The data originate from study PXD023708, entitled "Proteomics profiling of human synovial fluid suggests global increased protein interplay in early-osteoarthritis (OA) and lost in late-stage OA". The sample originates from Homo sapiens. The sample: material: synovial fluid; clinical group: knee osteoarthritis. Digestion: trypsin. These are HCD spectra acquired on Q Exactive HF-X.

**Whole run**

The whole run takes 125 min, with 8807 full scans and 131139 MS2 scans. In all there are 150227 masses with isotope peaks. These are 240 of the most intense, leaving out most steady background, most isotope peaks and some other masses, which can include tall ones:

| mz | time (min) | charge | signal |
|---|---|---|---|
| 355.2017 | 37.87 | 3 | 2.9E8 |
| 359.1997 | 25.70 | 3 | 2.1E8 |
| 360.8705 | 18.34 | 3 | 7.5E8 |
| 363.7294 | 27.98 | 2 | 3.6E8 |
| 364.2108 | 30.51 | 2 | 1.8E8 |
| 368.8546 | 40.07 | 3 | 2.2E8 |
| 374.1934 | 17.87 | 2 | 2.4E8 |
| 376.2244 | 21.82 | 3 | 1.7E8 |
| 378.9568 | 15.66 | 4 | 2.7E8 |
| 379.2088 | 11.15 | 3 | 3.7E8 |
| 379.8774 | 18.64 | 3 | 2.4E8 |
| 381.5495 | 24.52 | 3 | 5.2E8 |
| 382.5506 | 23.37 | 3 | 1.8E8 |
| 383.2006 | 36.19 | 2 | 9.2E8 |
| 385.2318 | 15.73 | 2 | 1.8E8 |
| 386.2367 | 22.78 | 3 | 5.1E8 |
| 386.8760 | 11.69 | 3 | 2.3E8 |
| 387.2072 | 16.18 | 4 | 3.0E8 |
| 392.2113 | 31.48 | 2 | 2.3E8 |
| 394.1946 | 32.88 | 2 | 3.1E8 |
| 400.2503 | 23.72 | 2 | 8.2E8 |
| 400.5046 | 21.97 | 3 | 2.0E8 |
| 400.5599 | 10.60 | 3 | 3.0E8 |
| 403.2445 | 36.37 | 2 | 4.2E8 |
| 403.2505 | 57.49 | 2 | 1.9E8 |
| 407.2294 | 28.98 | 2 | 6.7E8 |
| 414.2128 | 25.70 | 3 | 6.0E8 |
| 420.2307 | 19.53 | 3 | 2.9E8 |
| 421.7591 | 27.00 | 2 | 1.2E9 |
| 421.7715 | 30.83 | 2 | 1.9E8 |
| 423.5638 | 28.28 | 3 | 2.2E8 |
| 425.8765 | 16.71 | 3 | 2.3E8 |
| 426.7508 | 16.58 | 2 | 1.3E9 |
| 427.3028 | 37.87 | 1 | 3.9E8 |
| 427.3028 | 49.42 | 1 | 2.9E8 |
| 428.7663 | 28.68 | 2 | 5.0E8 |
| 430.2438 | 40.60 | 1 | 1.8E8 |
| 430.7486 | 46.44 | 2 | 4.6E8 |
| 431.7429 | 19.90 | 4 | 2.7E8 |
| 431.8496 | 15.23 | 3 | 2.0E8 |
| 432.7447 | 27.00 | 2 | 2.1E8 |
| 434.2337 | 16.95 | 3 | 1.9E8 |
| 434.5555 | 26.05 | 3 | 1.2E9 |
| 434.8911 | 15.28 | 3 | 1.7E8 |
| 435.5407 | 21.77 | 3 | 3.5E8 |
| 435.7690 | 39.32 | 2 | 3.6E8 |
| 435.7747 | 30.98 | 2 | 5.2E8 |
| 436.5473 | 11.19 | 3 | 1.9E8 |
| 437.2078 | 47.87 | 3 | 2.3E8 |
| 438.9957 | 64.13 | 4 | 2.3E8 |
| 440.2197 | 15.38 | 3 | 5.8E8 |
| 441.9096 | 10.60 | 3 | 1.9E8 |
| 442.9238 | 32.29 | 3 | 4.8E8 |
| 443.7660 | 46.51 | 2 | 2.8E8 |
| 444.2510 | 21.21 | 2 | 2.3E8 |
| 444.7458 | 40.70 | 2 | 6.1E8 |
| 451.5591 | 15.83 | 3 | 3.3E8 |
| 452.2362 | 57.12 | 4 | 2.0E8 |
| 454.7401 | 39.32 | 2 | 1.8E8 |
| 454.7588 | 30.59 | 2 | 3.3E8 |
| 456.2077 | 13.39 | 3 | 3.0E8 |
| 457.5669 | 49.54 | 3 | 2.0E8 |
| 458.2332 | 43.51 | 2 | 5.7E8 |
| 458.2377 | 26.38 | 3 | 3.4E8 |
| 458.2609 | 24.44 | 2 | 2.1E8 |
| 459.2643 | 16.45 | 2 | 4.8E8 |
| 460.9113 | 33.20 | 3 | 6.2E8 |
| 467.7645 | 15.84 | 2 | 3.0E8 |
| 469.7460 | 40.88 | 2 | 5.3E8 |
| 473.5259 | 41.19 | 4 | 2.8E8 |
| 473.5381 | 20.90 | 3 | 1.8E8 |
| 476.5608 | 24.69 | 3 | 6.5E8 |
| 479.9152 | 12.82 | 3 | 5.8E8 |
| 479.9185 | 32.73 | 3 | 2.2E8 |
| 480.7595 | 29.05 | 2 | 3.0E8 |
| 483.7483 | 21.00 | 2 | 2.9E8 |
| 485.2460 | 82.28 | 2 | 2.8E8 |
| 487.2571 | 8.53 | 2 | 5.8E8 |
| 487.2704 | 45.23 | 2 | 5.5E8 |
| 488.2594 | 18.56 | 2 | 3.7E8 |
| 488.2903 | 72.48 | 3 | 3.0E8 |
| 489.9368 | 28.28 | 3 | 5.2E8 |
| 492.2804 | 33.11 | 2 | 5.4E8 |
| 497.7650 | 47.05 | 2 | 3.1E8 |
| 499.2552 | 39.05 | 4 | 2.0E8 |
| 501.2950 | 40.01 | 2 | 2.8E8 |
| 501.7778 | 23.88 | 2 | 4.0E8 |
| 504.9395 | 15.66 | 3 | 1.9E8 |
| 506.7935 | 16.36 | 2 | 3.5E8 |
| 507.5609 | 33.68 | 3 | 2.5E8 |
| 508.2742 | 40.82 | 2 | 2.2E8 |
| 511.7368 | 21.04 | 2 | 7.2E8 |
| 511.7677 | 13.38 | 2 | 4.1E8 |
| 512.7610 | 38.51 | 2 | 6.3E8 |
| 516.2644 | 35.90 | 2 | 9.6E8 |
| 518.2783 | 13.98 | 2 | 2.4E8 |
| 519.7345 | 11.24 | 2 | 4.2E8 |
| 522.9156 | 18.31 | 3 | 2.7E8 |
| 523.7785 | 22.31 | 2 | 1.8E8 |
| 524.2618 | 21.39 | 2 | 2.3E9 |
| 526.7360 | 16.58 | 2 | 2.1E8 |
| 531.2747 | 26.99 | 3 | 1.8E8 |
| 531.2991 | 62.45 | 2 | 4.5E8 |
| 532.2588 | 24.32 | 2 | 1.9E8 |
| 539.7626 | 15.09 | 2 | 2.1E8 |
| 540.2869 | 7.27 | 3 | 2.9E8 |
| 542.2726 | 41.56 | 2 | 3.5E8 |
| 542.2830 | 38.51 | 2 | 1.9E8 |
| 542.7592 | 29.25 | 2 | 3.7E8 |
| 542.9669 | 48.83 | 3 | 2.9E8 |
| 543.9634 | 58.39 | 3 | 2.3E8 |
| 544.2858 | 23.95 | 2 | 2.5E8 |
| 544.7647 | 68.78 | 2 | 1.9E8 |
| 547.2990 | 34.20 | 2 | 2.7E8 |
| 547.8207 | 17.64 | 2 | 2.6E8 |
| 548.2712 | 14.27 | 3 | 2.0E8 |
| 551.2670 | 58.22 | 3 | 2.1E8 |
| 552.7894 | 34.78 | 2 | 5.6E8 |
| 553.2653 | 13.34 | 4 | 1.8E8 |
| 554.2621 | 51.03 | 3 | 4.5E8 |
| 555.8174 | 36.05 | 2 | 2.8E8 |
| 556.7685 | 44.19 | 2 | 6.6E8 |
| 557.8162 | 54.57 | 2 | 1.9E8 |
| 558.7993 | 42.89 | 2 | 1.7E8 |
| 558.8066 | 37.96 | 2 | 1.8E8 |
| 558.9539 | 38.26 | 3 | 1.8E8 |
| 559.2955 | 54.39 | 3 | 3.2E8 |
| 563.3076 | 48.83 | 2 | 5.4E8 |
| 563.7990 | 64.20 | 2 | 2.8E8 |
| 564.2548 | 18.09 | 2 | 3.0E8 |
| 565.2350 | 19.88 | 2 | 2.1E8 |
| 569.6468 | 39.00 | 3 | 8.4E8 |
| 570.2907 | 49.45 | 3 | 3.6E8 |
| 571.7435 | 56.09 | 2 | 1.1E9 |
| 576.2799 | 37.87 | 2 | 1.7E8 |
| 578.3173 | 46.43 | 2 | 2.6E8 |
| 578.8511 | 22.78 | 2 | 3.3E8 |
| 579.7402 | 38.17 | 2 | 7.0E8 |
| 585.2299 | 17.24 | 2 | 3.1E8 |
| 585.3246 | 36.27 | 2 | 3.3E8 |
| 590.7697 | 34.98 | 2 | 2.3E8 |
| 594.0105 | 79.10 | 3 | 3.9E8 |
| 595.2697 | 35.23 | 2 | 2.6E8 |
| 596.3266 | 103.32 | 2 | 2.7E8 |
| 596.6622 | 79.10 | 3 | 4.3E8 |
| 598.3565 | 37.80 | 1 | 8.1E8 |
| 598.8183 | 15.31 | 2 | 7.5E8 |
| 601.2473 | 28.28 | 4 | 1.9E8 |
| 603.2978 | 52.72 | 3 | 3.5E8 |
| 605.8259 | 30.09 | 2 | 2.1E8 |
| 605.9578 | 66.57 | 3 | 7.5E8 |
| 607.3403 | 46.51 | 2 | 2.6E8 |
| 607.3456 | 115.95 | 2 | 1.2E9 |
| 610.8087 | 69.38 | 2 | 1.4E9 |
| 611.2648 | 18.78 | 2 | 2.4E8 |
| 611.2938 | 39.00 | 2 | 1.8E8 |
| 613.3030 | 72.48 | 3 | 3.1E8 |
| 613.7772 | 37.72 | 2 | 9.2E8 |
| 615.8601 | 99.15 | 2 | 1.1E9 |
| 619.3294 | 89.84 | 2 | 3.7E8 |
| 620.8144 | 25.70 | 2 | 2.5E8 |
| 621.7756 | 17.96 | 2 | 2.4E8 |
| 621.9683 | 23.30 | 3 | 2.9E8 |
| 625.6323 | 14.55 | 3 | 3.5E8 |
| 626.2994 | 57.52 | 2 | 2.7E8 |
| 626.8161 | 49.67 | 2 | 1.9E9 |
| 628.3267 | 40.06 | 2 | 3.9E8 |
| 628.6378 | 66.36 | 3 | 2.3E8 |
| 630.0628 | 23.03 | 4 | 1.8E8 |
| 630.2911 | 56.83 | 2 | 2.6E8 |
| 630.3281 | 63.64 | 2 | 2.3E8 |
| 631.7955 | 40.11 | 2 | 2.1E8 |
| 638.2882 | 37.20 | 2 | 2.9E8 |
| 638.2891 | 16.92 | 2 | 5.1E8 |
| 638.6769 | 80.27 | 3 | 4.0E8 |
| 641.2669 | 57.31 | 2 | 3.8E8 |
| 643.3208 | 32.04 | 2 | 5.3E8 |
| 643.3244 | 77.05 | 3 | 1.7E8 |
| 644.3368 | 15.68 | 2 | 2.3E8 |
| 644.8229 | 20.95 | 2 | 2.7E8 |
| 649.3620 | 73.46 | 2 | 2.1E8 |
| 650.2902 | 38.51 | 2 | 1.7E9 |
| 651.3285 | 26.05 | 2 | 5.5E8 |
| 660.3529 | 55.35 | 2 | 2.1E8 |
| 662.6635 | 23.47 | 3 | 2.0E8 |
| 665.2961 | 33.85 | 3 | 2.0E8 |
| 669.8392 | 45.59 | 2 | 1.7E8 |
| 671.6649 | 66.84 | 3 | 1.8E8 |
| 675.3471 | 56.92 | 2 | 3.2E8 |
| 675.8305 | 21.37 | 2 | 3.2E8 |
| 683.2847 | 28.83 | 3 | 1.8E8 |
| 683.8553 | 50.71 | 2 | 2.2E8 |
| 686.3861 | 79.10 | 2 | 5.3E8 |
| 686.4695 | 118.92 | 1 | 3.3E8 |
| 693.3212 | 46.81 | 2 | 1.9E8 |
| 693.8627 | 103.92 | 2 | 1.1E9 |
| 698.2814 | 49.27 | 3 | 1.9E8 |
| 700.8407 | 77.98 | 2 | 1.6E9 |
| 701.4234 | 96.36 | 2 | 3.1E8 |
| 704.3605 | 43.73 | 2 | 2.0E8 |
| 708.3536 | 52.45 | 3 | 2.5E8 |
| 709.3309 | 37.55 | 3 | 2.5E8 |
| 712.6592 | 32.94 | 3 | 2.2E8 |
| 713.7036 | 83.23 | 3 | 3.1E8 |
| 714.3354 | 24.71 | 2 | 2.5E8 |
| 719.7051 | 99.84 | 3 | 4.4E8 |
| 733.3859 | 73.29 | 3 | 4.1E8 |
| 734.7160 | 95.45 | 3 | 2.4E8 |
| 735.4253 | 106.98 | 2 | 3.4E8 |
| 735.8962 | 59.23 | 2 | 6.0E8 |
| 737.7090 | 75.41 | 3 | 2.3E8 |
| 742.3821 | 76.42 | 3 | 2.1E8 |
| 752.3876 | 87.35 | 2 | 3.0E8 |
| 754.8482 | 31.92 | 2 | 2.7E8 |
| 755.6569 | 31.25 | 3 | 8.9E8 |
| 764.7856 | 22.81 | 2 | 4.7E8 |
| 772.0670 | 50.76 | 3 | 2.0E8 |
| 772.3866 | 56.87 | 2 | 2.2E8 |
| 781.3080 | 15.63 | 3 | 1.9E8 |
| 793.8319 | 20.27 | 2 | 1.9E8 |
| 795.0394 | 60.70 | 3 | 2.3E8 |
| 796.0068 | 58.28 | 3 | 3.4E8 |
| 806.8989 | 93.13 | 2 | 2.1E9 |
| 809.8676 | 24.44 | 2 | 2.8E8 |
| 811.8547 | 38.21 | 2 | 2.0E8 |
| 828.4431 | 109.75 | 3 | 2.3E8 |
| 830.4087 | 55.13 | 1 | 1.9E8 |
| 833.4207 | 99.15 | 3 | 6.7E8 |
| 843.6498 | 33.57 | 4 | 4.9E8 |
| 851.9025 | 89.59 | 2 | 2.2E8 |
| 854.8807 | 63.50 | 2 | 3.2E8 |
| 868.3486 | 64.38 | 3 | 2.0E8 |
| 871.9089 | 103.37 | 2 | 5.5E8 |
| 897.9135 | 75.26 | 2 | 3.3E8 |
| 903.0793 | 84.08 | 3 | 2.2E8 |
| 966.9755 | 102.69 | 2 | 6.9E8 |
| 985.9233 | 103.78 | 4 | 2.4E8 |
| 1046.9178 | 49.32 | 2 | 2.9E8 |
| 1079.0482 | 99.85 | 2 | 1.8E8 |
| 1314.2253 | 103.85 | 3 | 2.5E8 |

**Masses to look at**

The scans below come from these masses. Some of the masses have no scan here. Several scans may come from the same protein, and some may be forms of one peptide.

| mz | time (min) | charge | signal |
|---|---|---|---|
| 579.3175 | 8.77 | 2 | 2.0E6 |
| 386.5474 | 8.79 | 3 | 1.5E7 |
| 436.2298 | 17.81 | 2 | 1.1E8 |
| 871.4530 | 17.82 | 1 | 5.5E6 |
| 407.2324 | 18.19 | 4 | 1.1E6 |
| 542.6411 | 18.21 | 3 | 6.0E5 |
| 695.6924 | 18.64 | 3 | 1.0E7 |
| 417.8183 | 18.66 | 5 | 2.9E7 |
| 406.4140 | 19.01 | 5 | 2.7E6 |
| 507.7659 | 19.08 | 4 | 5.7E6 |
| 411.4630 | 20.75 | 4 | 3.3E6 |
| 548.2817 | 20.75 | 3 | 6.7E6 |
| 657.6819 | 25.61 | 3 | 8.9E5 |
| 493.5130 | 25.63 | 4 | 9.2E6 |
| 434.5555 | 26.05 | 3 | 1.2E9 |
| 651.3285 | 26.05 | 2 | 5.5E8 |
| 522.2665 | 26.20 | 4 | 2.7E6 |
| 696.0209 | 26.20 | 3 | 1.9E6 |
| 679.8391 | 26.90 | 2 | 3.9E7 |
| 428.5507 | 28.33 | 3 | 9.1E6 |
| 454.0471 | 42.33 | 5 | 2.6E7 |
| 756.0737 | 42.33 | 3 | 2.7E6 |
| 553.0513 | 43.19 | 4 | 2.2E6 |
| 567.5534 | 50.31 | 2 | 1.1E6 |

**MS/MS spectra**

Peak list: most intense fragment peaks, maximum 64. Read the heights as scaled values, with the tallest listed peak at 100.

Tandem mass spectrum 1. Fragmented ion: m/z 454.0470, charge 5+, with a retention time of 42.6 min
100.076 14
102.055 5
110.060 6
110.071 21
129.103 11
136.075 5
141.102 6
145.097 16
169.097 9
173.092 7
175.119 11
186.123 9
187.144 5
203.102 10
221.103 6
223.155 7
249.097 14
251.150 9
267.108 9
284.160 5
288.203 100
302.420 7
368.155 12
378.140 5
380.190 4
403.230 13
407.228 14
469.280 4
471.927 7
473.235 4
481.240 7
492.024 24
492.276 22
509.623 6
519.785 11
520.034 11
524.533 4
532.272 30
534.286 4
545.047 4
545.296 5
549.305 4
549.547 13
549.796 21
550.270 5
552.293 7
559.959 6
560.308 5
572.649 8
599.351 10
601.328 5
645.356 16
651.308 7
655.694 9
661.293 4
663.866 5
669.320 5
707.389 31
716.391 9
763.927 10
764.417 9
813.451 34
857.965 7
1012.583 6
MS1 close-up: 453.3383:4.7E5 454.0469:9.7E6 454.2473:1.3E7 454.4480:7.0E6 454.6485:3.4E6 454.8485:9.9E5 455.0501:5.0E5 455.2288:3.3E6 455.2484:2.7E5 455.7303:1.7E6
Top candidate: ATEHLSTLSEK(+57.02)AKPALEDLR
Match confidence: 0.65
Not ruled out: ATEHLSTLSEKAK(+57.02)PALEDLR, 0.10
The peaks do not settle the modification site.
Source protein: Apolipoprotein A-I (APOA1, P02647), if the peptide is right
Labelled peaks, taking the likeliest candidate: 102.055 Imm-E; 110.071 Imm-H; 141.102 int(PA-CO); 145.097 a2; 169.097 int(PA); 173.092 b2; 175.119 y1; 223.155 int(HL-CO); 249.097 int(EH-H2O); 251.150 int(HL); 267.108 int(EH); 288.203 y2; 368.155 int(TEH); 380.190 int(EHL); 403.230 y3; 407.228 y7 2+; 471.927 y12 3+; 473.235 int(SEK(+57.02)A); 481.240 int(TEHL); 509.623 y13 3+; 532.272 y4; 599.351 y10 2+; 645.356 y5; 655.694 y17 3+; 663.866 y11 2+; 707.389 y12 2+; 716.391 y6; 763.927 y13 2+; 813.451 y7; 857.965 y15 2+; 1012.583 y9

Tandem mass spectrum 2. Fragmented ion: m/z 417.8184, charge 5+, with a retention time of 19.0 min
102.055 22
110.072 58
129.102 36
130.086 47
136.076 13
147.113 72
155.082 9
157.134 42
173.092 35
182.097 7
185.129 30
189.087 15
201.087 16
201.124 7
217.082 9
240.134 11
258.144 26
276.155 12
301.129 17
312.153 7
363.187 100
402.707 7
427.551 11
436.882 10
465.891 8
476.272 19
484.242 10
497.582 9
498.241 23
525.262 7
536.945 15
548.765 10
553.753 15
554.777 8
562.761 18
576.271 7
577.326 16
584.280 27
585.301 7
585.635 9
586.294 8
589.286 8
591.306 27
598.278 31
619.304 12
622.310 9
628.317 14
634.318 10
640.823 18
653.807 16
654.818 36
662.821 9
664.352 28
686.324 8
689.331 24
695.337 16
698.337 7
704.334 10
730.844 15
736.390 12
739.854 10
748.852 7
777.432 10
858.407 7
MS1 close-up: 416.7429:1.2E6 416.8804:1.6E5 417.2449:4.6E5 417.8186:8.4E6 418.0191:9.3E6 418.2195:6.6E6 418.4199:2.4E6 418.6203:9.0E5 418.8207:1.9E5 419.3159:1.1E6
Top candidate: LAEYHAK(+57.02)ATEHLSTLSEK
Match confidence: 0.45
Not ruled out: LAEYHAKATEH(+57.02)LSTLSEK, 0.15; LAEYHAKATE(+57.02)HLSTLSEK, 0.05
The peaks do not settle the modification site.
Source protein: Apolipoprotein A-I (APOA1, P02647), if the peptide is right
Labelled peaks, taking the likeliest candidate: 102.055 Imm-E; 110.072 Imm-H; 129.102 y1-H2O; 130.086 y1-NH3; 136.076 Imm-Y; 147.113 y1; 157.134 a2; 173.092 y3-H2O 2+; 182.097 y3 2+; 185.129 b2; 189.087 int(ST); 201.087 int(AE); 201.124 int(LS); 217.082 int(SE); 258.144 y2-H2O; 276.155 y2; 301.129 int(YH); 363.187 y3; 436.882 b11 3+; 476.272 y4; 536.945 y14 3+; 577.326 y5; 586.294 b10 2+; 591.306 y15 3+; 634.318 y16 3+; 654.818 b11 2+; 664.352 y6; 736.390 y13 2+; 777.432 y7

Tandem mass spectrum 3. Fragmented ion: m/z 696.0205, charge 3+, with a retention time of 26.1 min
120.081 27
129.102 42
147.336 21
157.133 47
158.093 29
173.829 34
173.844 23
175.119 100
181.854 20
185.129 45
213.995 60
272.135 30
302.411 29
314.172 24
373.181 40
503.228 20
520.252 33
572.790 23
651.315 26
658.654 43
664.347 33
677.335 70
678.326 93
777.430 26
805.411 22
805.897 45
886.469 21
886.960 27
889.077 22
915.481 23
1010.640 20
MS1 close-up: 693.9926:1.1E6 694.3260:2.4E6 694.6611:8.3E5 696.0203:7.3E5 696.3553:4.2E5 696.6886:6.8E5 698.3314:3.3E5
Top candidate: LAEYHAK(+58.01)ATEHLSTLSEK
Match confidence: 0.35
Source protein: Apolipoprotein A-I (APOA1, P02647), if the peptide is right
Labelled peaks: 129.102 y1-H2O; 157.133 a2; 185.129 b2; 314.172 b3; 572.790 y10 2+; 664.347 y6; 777.430 y7; 805.411 y14 2+; 805.897 b14 2+; 886.960 y15 2+

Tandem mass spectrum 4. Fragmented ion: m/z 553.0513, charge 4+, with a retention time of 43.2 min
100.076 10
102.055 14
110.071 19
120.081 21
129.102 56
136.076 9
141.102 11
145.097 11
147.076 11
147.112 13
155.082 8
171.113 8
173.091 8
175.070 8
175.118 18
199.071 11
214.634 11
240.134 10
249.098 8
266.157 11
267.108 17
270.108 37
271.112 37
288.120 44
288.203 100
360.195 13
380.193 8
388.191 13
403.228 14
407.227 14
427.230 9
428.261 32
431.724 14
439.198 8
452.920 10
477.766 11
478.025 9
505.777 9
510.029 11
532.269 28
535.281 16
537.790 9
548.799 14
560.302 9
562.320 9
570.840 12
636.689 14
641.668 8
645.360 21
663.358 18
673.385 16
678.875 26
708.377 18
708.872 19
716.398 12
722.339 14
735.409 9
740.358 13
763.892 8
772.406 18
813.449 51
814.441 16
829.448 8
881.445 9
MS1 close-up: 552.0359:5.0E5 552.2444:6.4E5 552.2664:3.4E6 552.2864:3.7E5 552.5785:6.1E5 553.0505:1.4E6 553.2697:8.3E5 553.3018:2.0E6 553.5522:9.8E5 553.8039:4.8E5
Top candidate: ATEHLSTLSEKAKPALEDLR
Match confidence: 0.99
Source protein: Apolipoprotein A-I (APOA1, P02647)
Labelled peaks: 102.055 Imm-E; 110.071 Imm-H; 145.097 a2; 155.082 b2-H2O; 173.091 b2; 175.118 y1; 249.098 int(EH-H2O); 267.108 int(EH); 288.203 y2; 380.193 int(EHL); 403.228 y3; 407.227 y7 2+; 427.230 b8 2+; 439.198 b4; 452.920 y12 3+; 477.766 y17 4+; 510.029 y18 4+; 532.269 y4; 548.799 parent-NH3 4+; 562.320 y10-NH3 2+; 570.840 y10 2+; 636.689 y17 3+; 645.360 y5; 678.875 y12 2+; 716.398 y6; 722.339 b7-H2O; 735.409 y13 2+; 740.358 b7; 813.449 y7; 829.448 y15 2+

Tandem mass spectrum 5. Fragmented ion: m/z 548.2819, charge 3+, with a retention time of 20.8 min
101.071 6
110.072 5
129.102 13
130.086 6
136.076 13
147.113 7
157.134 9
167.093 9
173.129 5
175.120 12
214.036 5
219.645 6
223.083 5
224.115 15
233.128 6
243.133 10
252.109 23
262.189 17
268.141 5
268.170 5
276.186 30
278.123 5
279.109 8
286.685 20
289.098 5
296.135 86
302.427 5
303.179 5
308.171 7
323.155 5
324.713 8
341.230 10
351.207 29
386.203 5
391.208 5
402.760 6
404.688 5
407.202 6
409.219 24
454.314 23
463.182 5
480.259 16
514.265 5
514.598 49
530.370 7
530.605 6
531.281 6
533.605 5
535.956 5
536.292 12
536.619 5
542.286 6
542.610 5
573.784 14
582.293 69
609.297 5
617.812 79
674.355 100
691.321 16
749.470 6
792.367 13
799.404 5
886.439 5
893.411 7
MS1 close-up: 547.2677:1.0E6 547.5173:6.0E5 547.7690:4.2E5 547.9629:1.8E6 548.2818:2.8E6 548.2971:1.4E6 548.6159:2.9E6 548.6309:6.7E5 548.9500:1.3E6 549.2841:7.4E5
Top candidate: TH(+57.02)LAPYSDELRQR
Match confidence: 0.70
Source protein: Apolipoprotein A-I (APOA1, P02647), if the peptide is right
Labelled peaks: 101.071 Imm-Q; 110.072 Imm-H; 136.076 Imm-Y; 175.120 y1; 243.133 int(EL); 268.141 a2; 278.123 b2-H2O; 286.685 y4 2+; 296.135 b2; 303.179 y2; 308.171 int(H(+57.02)L); 351.207 y5 2+; 391.208 b3-H2O; 409.219 b3; 463.182 int(PYSD); 480.259 b4; 514.265 int(DELR); 514.598 y12 3+; 542.286 parent-H2O 3+; 542.610 parent-NH3 3+; 573.784 y9-NH3 2+; 582.293 y9 2+; 609.297 y10-NH3 2+; 617.812 y10 2+; 674.355 y11 2+; 799.404 y6-NH3; 886.439 y7-NH3

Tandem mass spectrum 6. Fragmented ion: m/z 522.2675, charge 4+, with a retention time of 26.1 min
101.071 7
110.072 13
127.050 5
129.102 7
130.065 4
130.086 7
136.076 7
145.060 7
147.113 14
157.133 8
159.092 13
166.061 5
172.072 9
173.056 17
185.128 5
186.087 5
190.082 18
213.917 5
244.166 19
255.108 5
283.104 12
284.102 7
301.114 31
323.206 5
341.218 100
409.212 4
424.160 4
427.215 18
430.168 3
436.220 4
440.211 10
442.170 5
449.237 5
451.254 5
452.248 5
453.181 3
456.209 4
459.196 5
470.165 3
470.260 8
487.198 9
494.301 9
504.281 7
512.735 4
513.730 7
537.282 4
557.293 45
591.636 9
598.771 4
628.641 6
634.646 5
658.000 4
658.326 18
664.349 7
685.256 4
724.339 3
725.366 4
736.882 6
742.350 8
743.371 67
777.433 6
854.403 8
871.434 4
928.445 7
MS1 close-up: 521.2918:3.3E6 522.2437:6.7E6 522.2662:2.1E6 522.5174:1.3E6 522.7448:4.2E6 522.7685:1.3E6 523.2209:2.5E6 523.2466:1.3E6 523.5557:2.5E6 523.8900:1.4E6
Top candidate: LAEYHAK(+58.01)ATEHLSTLSEK
Match confidence: 0.70
Source protein: Apolipoprotein A-I (APOA1, P02647), if the peptide is right
Labelled peaks: 110.072 Imm-H; 129.102 y1-H2O; 130.086 y1-NH3; 136.076 Imm-Y; 147.113 y1; 157.133 a2; 185.128 b2; 427.215 b7-H2O 2+; 436.220 b7 2+; 449.237 y8-NH3 2+; 537.282 y14 3+; 591.636 y15 3+; 634.646 y16 3+; 658.326 y17 3+; 664.349 y6; 736.882 y13 2+; 777.433 y7; 854.403 b7-NH3; 871.434 b7

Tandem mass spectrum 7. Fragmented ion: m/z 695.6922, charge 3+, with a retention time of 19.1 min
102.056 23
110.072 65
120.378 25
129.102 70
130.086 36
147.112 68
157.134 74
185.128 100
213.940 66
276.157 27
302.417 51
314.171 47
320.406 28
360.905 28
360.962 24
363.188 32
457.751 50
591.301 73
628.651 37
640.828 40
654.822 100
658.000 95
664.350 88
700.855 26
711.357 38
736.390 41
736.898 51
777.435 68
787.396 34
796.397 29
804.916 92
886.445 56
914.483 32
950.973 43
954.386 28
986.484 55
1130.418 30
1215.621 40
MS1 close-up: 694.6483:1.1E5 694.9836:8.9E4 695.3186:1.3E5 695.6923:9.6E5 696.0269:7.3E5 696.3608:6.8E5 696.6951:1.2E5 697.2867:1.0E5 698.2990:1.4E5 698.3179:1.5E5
Top candidate: LAEYHAK(+57.02)ATEHLSTLSEK
Match confidence: 0.65
Not ruled out: LAEYH(+57.02)AKATEHLSTLSEK, 0.10
The peaks do not settle the modification site.
Source protein: Apolipoprotein A-I (APOA1, P02647), if the peptide is right
Labelled peaks, taking the likeliest candidate: 102.056 Imm-E; 110.072 Imm-H; 129.102 y1-H2O; 130.086 y1-NH3; 147.112 y1; 157.134 a2; 185.128 b2; 276.157 y2; 314.171 b3; 363.188 y3; 457.751 y8 2+; 591.301 y15 3+; 654.822 b11 2+; 658.000 y17 3+; 664.350 y6; 711.357 b12 2+; 736.390 y13 2+; 736.898 y13 2+ isotope; 777.435 y7; 796.397 b14-H2O 2+; 804.916 y14 2+; 886.445 y15 2+; 914.483 y8; 950.973 y16 2+; 986.484 y17 2+; 1215.621 y11

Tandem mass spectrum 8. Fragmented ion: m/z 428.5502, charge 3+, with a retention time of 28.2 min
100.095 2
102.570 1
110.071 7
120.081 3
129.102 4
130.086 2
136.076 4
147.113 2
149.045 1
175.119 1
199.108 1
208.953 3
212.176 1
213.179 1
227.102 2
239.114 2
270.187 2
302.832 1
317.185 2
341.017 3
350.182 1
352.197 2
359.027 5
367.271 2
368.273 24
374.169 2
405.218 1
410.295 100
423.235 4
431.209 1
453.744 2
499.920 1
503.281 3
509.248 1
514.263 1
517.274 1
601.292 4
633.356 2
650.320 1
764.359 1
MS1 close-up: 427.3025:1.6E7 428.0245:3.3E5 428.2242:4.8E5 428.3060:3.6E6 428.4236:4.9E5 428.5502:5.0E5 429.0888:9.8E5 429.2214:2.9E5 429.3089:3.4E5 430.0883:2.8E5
Top candidate: THLAPYSD(-18.01)ELR
Match confidence: 0.25
Not ruled out: THLAPYSDE(-18.01)LR, 0.10
The peaks do not settle the modification site.
Source protein: Apolipoprotein A-I (APOA1, P02647), if the peptide is right
Labelled peaks, taking the likeliest candidate: 110.071 Imm-H; 136.076 Imm-Y; 175.119 y1; 239.114 b2; 352.197 b3; 374.169 y6-NH3 2+; 423.235 b4; 431.209 y7 2+; 514.263 y4; 601.292 y5; 764.359 y6

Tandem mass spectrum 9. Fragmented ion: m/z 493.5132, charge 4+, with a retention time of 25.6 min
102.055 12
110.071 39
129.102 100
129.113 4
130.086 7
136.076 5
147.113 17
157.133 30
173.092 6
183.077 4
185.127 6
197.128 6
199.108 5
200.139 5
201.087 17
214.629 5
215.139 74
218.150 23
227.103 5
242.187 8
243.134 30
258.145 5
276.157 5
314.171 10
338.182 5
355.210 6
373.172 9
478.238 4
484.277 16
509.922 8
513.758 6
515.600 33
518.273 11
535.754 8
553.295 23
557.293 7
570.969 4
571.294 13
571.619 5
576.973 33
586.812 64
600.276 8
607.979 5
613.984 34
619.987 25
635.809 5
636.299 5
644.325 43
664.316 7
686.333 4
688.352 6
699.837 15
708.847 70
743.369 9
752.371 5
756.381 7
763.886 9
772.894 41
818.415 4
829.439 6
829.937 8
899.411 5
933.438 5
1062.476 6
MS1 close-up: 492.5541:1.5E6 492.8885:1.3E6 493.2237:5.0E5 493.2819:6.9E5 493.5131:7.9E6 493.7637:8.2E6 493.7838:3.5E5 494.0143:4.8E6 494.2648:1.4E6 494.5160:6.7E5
Top candidate: LEALKEN(+0.98)GGARLAEYHAK
Match confidence: 0.99
Source protein: Apolipoprotein A-I (APOA1, P02647)
Labelled peaks: 102.055 Imm-E; 110.071 Imm-H; 129.102 y1-H2O; 129.113 Imm-R; 130.086 y1-NH3; 136.076 Imm-Y; 147.113 y1; 157.133 int(AL-CO); 173.092 int(EA-CO); 183.077 int(EA-H2O); 185.127 int(AL); 200.139 y2-H2O; 201.087 int(EA); 215.139 a2; 218.150 y2; 242.187 int(LK); 243.134 b2; 258.145 int(KE); 314.171 b3; 338.182 y3-NH3; 355.210 y3; 373.172 int(KEN(+0.98)); 515.600 y14 3+; 518.273 y4; 553.295 y15 3+; 576.973 y16 3+; 586.812 y11 2+; 619.987 y17 3+; 635.809 y12-NH3 2+; 644.325 y12 2+; 699.837 y13-H2O 2+; 708.847 y13 2+; 763.886 y14-H2O 2+; 772.894 y14 2+; 829.439 y15 2+; 829.937 y15 2+ isotope

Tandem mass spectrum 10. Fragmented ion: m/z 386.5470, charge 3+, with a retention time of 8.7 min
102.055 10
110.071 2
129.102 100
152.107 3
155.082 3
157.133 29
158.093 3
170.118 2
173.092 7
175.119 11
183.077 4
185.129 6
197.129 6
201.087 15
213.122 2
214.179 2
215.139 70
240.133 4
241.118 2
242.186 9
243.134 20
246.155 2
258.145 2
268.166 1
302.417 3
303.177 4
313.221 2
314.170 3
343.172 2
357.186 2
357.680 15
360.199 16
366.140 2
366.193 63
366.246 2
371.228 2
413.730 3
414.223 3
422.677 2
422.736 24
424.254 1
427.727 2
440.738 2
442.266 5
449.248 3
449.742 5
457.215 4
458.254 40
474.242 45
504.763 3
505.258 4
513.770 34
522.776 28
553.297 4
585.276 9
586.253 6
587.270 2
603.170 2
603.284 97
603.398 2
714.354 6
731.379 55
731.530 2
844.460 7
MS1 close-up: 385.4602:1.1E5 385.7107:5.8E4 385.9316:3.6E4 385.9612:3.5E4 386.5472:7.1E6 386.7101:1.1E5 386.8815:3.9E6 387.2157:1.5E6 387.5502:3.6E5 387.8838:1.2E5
Compared with scan 9, this peptide measures about 813.40 Da lighter. The peaks in common include scan 9's b2 and b3. Moved by the same mass, divided by the ion's charge: scan 9's y14 2+ to 366.193 (y7 2+ here), y15 2+ to 422.736 (y8 2+ here).
Top candidate: LEALKENGGAR
Match confidence: 0.99
Source protein: Apolipoprotein A-I (APOA1, P02647)
Labelled peaks: 102.055 Imm-E; 157.133 int(AL-CO); 158.093 y1-NH3; 173.092 int(EA-CO); 175.119 y1; 183.077 int(EA-H2O); 185.129 int(AL); 201.087 int(EA); 215.139 a2; 240.133 int(KE-H2O); 242.186 int(LK); 243.134 b2; 246.155 y2; 258.145 int(KE); 303.177 y3; 313.221 int(ALK); 314.170 b3; 343.172 y4-NH3; 357.186 y7-H2O 2+; 357.680 y7-NH3 2+; 360.199 y4; 366.193 y7 2+; 371.228 int(LKE); 413.730 y8-H2O 2+; 414.223 y8-NH3 2+; 422.736 y8 2+; 442.266 int(EALK); 449.248 y9-H2O 2+; 449.742 y9-NH3 2+; 457.215 y5-NH3; 458.254 y9 2+; 474.242 y5; 513.770 y10-H2O 2+; 522.776 y10 2+; 585.276 y6-H2O; 586.253 y6-NH3; 603.284 y6; 714.354 y7-NH3; 731.379 y7; 844.460 y8

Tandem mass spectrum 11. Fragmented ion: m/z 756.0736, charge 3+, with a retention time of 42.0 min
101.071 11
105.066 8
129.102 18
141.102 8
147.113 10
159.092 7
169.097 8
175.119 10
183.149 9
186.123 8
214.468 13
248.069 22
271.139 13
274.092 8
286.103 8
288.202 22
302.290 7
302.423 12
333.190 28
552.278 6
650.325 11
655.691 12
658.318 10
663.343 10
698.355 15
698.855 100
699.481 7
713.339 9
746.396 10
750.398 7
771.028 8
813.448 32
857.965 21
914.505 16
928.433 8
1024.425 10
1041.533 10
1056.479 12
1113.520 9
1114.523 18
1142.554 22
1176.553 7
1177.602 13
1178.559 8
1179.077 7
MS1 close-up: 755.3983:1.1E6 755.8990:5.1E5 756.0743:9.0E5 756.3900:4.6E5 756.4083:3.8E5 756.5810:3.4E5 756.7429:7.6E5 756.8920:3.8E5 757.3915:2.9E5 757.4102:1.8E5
Top candidate: ATEHLSTLSEK(+57.02)AKPALEDLR
Match confidence: 0.25
Not ruled out: ATEHLSTLSEKAK(+57.02)PALEDLR, 0.10
The peaks do not settle the modification site.
Source protein: Apolipoprotein A-I (APOA1, P02647), if the peptide is right
Labelled peaks, taking the likeliest candidate: 175.119 y1; 288.202 y2; 552.278 b5; 663.343 b12 2+; 750.398 parent-NH3 3+; 813.448 y7; 857.965 y15 2+; 914.505 y16 2+

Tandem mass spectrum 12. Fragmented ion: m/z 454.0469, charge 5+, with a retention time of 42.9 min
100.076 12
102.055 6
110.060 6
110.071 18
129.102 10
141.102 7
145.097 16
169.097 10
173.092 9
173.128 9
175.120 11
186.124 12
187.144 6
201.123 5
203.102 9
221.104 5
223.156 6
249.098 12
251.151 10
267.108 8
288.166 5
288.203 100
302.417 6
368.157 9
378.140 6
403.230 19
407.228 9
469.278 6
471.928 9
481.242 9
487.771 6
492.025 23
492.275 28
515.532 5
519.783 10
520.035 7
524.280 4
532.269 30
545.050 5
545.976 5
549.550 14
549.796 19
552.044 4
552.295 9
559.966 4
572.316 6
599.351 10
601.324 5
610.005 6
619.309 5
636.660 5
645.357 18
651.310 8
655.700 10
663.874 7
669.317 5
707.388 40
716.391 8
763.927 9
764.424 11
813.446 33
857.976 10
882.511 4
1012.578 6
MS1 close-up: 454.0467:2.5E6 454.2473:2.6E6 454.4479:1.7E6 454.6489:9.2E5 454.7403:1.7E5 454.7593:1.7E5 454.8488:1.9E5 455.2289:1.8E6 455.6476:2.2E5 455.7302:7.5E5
Against scan 4, this peptide measures about 57.02 Da heavier. The peaks in common include scan 4's y1, y2, y3, y4, y5, y6, y7 and y7 2+. Moved by the same mass, divided by the ion's charge: that scan's y10 2+ to 599.351, y12 2+ to 707.388, y12 3+ to 471.928, y13 2+ to 763.927, y15 2+ to 857.976.
Top candidate: ATEHLSTLSEK(+57.02)AKPALEDLR
Match confidence: 0.80
Not ruled out: ATEHLSTLSEKAK(+57.02)PALEDLR, 0.05
The peaks do not settle the modification site.
Source protein: Apolipoprotein A-I (APOA1, P02647)
Labelled peaks, taking the likeliest candidate: 102.055 Imm-E; 110.071 Imm-H; 141.102 int(PA-CO); 145.097 a2; 169.097 int(PA); 173.092 b2; 173.128 int(LS-CO); 175.120 y1; 201.123 int(LS); 223.156 int(HL-CO); 249.098 int(EH-H2O); 251.151 int(HL); 267.108 int(EH); 288.203 y2; 368.157 int(TEH); 403.230 y3; 407.228 y7 2+; 471.928 y12 3+; 481.242 int(TEHL); 532.269 y4; 572.316 y15 3+; 599.351 y10 2+; 610.005 y16 3+; 619.309 b11-NH3 2+; 645.357 y5; 655.700 y17 3+; 663.874 y11 2+; 707.388 y12 2+; 716.391 y6; 763.927 y13 2+; 764.424 y13 2+ isotope; 813.446 y7; 857.976 y15 2+; 1012.578 y9

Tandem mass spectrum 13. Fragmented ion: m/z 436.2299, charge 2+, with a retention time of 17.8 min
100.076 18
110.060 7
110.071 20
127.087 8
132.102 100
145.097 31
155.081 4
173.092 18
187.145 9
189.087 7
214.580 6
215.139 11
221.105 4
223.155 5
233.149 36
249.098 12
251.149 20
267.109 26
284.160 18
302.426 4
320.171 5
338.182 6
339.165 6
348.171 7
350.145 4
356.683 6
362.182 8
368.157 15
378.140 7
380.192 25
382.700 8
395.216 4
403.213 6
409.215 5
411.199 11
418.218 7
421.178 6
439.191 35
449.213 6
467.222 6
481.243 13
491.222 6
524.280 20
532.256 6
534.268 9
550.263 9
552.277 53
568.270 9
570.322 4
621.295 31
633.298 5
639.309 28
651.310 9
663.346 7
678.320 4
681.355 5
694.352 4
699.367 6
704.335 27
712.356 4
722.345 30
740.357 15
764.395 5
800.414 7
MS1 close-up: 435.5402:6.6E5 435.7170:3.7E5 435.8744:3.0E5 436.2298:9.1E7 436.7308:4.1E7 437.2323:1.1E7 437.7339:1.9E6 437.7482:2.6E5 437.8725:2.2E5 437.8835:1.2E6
Compared with scan 4, this peptide measures about 1337.73 Da lighter. The peaks in common include scan 4's b2, b4 and b7.
Top candidate: ATEHLSTL
Match confidence: 0.99
Source protein: Apolipoprotein A-I (APOA1, P02647)
Labelled peaks: 110.071 Imm-H; 132.102 y1; 145.097 a2; 155.081 b2-H2O; 173.092 b2; 189.087 int(ST); 215.139 y2-H2O; 223.155 int(HL-CO); 233.149 y2; 249.098 int(EH-H2O); 251.149 int(HL); 267.109 int(EH); 320.171 int(HLS-H2O); 338.182 int(HLS); 350.145 int(TEH-H2O); 362.182 int(EHL-H2O); 368.157 int(TEH); 380.192 int(EHL); 411.199 a4; 421.178 b4-H2O; 439.191 b4; 467.222 int(EHLS); 481.243 int(TEHL); 524.280 a5; 534.268 b5-H2O; 552.277 b5; 570.322 y5; 621.295 b6-H2O; 639.309 b6; 681.355 y6-H2O; 699.367 y6; 722.345 b7-H2O; 740.357 b7; 800.414 y7

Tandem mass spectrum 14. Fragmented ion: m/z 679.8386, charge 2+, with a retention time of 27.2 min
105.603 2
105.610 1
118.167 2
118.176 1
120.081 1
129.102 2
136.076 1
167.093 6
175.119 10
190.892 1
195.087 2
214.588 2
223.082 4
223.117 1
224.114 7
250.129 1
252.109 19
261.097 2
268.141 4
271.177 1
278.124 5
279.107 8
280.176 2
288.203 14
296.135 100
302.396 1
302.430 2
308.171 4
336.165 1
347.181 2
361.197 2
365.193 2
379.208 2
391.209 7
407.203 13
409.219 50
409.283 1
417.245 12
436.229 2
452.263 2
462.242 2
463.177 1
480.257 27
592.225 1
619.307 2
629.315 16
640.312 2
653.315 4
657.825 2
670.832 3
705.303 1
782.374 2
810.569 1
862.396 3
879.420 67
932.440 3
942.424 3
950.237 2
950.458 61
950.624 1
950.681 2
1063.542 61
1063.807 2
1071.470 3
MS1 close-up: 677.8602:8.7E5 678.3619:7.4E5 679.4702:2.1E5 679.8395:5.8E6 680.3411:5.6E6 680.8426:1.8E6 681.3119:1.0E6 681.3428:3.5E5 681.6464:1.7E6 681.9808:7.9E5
Top candidate: TH(+57.02)LAPYSDELR
Match confidence: 0.75
Source protein: Apolipoprotein A-I (APOA1, P02647), if the peptide is right
Labelled peaks: 136.076 Imm-Y; 175.119 y1; 268.141 a2; 271.177 y2-NH3; 278.124 b2-H2O; 280.176 int(H(+57.02)L-CO); 288.203 y2; 296.135 b2; 308.171 int(H(+57.02)L); 379.208 int(H(+57.02)LA); 391.209 b3-H2O; 409.219 b3; 417.245 y3; 452.263 a4; 462.242 b4-H2O; 480.257 b4; 592.225 int(PYSDE); 619.307 y5; 629.315 y10 2+; 670.832 parent-H2O 2+; 782.374 y6; 862.396 y7-NH3; 879.420 y7; 932.440 y8-H2O; 942.424 b8; 950.458 y8; 1063.542 y9; 1071.470 b9

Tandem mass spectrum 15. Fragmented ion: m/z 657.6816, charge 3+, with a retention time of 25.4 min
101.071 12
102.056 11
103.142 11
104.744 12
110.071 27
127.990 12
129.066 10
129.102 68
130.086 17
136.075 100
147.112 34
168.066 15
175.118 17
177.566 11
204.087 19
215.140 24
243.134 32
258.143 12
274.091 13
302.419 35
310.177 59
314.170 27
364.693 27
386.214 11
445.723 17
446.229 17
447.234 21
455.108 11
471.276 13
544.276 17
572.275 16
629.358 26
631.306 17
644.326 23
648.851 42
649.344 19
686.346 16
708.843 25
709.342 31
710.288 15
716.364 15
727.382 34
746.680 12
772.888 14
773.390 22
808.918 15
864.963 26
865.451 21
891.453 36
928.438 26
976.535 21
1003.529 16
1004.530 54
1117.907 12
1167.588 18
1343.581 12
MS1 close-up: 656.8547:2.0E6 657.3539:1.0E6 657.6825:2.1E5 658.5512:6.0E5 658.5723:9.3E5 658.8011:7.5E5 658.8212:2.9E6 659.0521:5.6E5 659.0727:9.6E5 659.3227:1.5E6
Same neutral mass as scan 9, in a different charge state and at about the same time. Recurring here: that scan's b2, b3, y1, y12 2+, y13 2+ and y14 2+.
Top candidate: LEALKEN(+0.98)GGARLAEYHAK
Match confidence: 0.60
Source protein: Apolipoprotein A-I (APOA1, P02647), if the peptide is right
Labelled peaks: 102.056 Imm-E; 110.071 Imm-H; 129.102 y1-H2O; 130.086 y1-NH3; 136.075 Imm-Y; 147.112 y1; 215.140 a2; 243.134 b2; 314.170 b3; 644.326 y12 2+; 708.843 y13 2+; 709.342 y13 2+ isotope; 727.382 b14 2+; 772.888 y14 2+; 773.390 y14 2+ isotope; 808.918 b15 2+; 864.963 y16 2+

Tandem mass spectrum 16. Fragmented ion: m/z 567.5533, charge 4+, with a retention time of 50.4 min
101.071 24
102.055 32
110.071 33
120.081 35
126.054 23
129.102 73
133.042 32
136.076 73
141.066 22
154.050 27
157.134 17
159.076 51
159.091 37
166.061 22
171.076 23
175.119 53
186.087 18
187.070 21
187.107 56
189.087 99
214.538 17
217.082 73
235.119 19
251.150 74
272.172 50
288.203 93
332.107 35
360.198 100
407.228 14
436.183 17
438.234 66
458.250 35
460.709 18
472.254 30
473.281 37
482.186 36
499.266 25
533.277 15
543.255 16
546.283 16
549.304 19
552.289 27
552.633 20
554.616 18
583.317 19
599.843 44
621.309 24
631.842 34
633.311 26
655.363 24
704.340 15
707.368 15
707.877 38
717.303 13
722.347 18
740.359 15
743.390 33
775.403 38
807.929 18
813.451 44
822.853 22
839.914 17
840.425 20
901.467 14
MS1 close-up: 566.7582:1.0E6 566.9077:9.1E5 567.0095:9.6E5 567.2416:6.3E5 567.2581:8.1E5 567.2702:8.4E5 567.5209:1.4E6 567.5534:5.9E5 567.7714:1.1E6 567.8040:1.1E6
Top candidate: ATEHLSTLSEKAK(+58.01)PALEDLR
Match confidence: 0.20
Not ruled out: ATEHLSTLSEK(+58.01)AKPALEDLR, 0.20
The peaks do not settle the modification site.
Source protein: Apolipoprotein A-I (APOA1, P02647), if the peptide is right
Labelled peaks, taking the likeliest candidate: 102.055 Imm-E; 110.071 Imm-H; 175.119 y1; 288.203 y2; 407.228 y7 2+; 472.254 y12 3+; 599.843 y10 2+; 621.309 b6-H2O; 655.363 y11-H2O 2+; 707.877 y12 2+; 722.347 b7-H2O; 740.359 b7; 813.451 y7

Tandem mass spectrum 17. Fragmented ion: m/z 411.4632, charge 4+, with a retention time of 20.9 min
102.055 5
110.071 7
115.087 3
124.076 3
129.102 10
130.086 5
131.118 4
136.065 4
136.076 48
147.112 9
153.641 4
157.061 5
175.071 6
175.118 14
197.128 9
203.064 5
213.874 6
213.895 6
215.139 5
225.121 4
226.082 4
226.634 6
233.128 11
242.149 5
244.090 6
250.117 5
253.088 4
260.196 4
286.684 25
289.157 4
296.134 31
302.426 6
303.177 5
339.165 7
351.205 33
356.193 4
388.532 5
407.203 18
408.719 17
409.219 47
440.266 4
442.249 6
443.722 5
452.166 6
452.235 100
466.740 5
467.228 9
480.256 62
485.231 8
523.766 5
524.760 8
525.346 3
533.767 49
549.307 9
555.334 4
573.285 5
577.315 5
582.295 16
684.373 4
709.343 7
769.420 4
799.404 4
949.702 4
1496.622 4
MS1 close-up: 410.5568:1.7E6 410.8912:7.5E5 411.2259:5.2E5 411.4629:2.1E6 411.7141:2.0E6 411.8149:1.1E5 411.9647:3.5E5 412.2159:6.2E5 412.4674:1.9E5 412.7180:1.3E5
Top candidate: TH(+57.02)LAPYSDELRQR
Match confidence: 0.45
Not ruled out: (+57.02)-THLAPYSDELRQR, 0.30
The peaks do not settle the modification site.
Source protein: Apolipoprotein A-I (APOA1, P02647), if the peptide is right
Labelled peaks, taking the likeliest candidate: 102.055 Imm-E; 110.071 Imm-H; 136.076 Imm-Y; 175.071 int(SD-CO); 175.118 y1; 203.064 int(SD); 286.684 y4 2+; 289.157 b5 2+; 296.134 b2; 303.177 y2; 351.205 y5 2+; 388.532 y9 3+; 407.203 parent-NH3 4+; 408.719 y6 2+; 409.219 b3; 442.249 y3-NH3; 443.722 y7-NH3 2+; 452.235 y7 2+; 480.256 b4; 524.760 y8-H2O 2+; 533.767 y8 2+; 555.334 y4-NH3; 573.285 y9-H2O 2+; 582.295 y9 2+; 684.373 y5-NH3; 799.404 y6-NH3

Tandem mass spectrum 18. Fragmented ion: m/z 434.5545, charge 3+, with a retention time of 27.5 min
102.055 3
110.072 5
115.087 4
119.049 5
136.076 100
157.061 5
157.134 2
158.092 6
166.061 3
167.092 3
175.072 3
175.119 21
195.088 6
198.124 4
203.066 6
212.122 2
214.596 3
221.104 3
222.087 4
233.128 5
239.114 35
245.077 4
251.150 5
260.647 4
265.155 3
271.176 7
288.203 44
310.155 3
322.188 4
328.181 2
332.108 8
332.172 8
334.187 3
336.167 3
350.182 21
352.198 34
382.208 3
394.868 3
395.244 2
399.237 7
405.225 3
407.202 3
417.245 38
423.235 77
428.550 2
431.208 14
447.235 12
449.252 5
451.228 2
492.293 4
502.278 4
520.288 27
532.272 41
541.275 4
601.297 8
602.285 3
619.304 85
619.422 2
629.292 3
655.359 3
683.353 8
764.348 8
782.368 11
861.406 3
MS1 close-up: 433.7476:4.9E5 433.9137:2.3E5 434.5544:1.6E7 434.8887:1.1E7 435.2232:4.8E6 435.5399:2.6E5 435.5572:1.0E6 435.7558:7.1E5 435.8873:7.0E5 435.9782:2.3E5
Top candidate: THLAPYSDELR
Match confidence: 0.99
Source protein: Apolipoprotein A-I (APOA1, P02647)
Labelled peaks: 102.055 Imm-E; 110.072 Imm-H; 136.076 Imm-Y; 158.092 y1-NH3; 175.072 int(SD-CO); 175.119 y1; 203.066 int(SD); 212.122 b4 2+; 221.104 b2-H2O; 239.114 b2; 245.077 int(DE); 251.150 int(HL); 260.647 b5 2+; 271.176 y2-NH3; 288.203 y2; 310.155 y5 2+; 322.188 int(HLA); 332.108 int(SDE); 334.187 b3-H2O; 352.198 b3; 399.237 y3-H2O; 405.225 b4-H2O; 417.245 y3; 423.235 b4; 428.550 parent-H2O 3+; 431.208 y7-H2O 2+; 492.293 a5; 502.278 b5-H2O; 520.288 b5; 532.272 y4; 601.297 y5-H2O; 619.304 y5; 655.359 a6; 683.353 b6; 782.368 y6; 861.406 y7-H2O

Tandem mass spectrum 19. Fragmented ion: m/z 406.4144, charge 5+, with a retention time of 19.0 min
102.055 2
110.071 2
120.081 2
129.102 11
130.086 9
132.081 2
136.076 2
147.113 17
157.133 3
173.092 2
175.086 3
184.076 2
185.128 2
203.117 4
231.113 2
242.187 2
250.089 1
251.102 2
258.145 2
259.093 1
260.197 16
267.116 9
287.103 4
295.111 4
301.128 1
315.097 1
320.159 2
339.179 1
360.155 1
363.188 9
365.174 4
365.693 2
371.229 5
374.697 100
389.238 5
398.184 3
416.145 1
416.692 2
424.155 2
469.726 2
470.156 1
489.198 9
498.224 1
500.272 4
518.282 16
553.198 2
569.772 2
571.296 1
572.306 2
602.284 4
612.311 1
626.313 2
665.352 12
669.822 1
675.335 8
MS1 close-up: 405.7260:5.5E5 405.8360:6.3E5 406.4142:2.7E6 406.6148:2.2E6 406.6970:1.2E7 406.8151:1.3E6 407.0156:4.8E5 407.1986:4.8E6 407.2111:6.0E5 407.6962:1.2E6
Top candidate: LAEYHAKATEHLSTLSEK
Match confidence: 0.90
Source protein: Apolipoprotein A-I (APOA1, P02647)
Labelled peaks: 102.055 Imm-E; 110.071 Imm-H; 129.102 y1-H2O; 130.086 y1-NH3; 136.076 Imm-Y; 147.113 y1; 157.133 a2; 173.092 y3-H2O 2+; 185.128 b2; 258.145 y2-H2O; 363.188 y3; 572.306 y15 3+; 626.313 b11 2+

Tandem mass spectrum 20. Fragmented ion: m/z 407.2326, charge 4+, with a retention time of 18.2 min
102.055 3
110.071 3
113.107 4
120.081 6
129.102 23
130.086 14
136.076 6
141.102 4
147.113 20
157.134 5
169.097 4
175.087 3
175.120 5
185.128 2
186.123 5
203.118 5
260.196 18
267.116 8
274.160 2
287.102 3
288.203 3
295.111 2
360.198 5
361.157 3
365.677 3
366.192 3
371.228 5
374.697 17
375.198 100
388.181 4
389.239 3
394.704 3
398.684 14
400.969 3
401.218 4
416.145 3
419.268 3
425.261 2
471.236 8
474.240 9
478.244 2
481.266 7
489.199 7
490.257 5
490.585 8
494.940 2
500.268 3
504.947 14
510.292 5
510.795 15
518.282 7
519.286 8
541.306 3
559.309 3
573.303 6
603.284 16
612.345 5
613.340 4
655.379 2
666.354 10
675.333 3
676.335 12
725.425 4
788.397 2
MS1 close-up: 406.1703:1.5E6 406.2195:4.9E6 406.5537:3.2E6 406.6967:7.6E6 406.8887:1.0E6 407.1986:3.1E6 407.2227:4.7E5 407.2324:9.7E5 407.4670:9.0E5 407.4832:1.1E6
Compared with scan 10, the neutral mass is about 468.28 Da heavier. Shared peaks include that scan's y1, y4, y5 and y6.
Top candidate: LAARLEALK(+57.02)ENGGAR
Match confidence: 0.90
Source protein: Apolipoprotein A-I (APOA1, P02647)
Labelled peaks: 102.055 Imm-E; 157.134 a2; 175.120 y1; 185.128 b2; 360.198 y4; 394.704 y7 2+; 474.240 y5; 478.244 y9-NH3 2+; 481.266 y13 3+; 504.947 y14 3+; 603.284 y6; 725.425 b7; 788.397 y7

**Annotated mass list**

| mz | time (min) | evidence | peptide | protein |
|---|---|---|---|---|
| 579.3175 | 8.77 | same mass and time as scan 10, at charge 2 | LEALKENGGAR | APOA1 |
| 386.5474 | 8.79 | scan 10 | LEALKENGGAR | APOA1 |
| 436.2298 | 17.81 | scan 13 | ATEHLSTL | APOA1 |
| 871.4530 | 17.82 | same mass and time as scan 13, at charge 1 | ATEHLSTL | APOA1 |
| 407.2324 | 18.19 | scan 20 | LAARLEALK(+57.02)ENGGAR | APOA1 |
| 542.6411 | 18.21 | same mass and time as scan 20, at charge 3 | LAARLEALK(+57.02)ENGGAR | APOA1 |
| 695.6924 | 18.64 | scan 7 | LAEYHAK(+57.02)ATEHLSTLSEK (uncertain) | APOA1, if the peptide is right |
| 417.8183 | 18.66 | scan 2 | LAEYHAK(+57.02)ATEHLSTLSEK (only a guess) | APOA1, if the peptide is right |
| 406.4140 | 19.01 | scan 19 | LAEYHAKATEHLSTLSEK | APOA1 |
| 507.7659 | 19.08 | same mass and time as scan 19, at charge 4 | LAEYHAKATEHLSTLSEK | APOA1 |
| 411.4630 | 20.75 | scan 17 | TH(+57.02)LAPYSDELRQR (only a guess) | APOA1, if the peptide is right |
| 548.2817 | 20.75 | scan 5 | TH(+57.02)LAPYSDELRQR (uncertain) | APOA1, if the peptide is right |
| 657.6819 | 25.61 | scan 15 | LEALKEN(+0.98)GGARLAEYHAK (uncertain) | APOA1, if the peptide is right |
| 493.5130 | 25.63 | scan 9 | LEALKEN(+0.98)GGARLAEYHAK | APOA1 |
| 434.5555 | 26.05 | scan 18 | THLAPYSDELR | APOA1 |
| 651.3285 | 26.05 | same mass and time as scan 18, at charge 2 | THLAPYSDELR | APOA1 |
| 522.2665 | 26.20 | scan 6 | LAEYHAK(+58.01)ATEHLSTLSEK (uncertain) | APOA1, if the peptide is right |
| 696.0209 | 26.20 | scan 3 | LAEYHAK(+58.01)ATEHLSTLSEK (only a guess) | APOA1, if the peptide is right |
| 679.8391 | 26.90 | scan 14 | TH(+57.02)LAPYSDELR (uncertain) | APOA1, if the peptide is right |
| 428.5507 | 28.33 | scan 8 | THLAPYSD(-18.01)ELR (only a guess) | APOA1, if the peptide is right |
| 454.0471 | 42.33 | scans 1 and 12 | ATEHLSTLSEK(+57.02)AKPALEDLR (site uncertain) | APOA1 |
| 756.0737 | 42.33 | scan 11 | ATEHLSTLSEK(+57.02)AKPALEDLR (only a guess) | APOA1, if the peptide is right |
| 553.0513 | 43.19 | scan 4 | ATEHLSTLSEKAKPALEDLR | APOA1 |
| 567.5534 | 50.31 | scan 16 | ATEHLSTLSEKAK(+58.01)PALEDLR (only a guess) | APOA1, if the peptide is right |

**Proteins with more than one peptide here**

- Scans 4, 9, 10, 12, 13, 18, 19 and 20: 7 peptides of Apolipoprotein A-I (APOA1, P02647). These scans cover residues 185-195 and 198-239 of its 267 residues. Scans 1, 2, 3, 5, 6, 7, 8, 11, 14, 15, 16 and 17 may belong here too.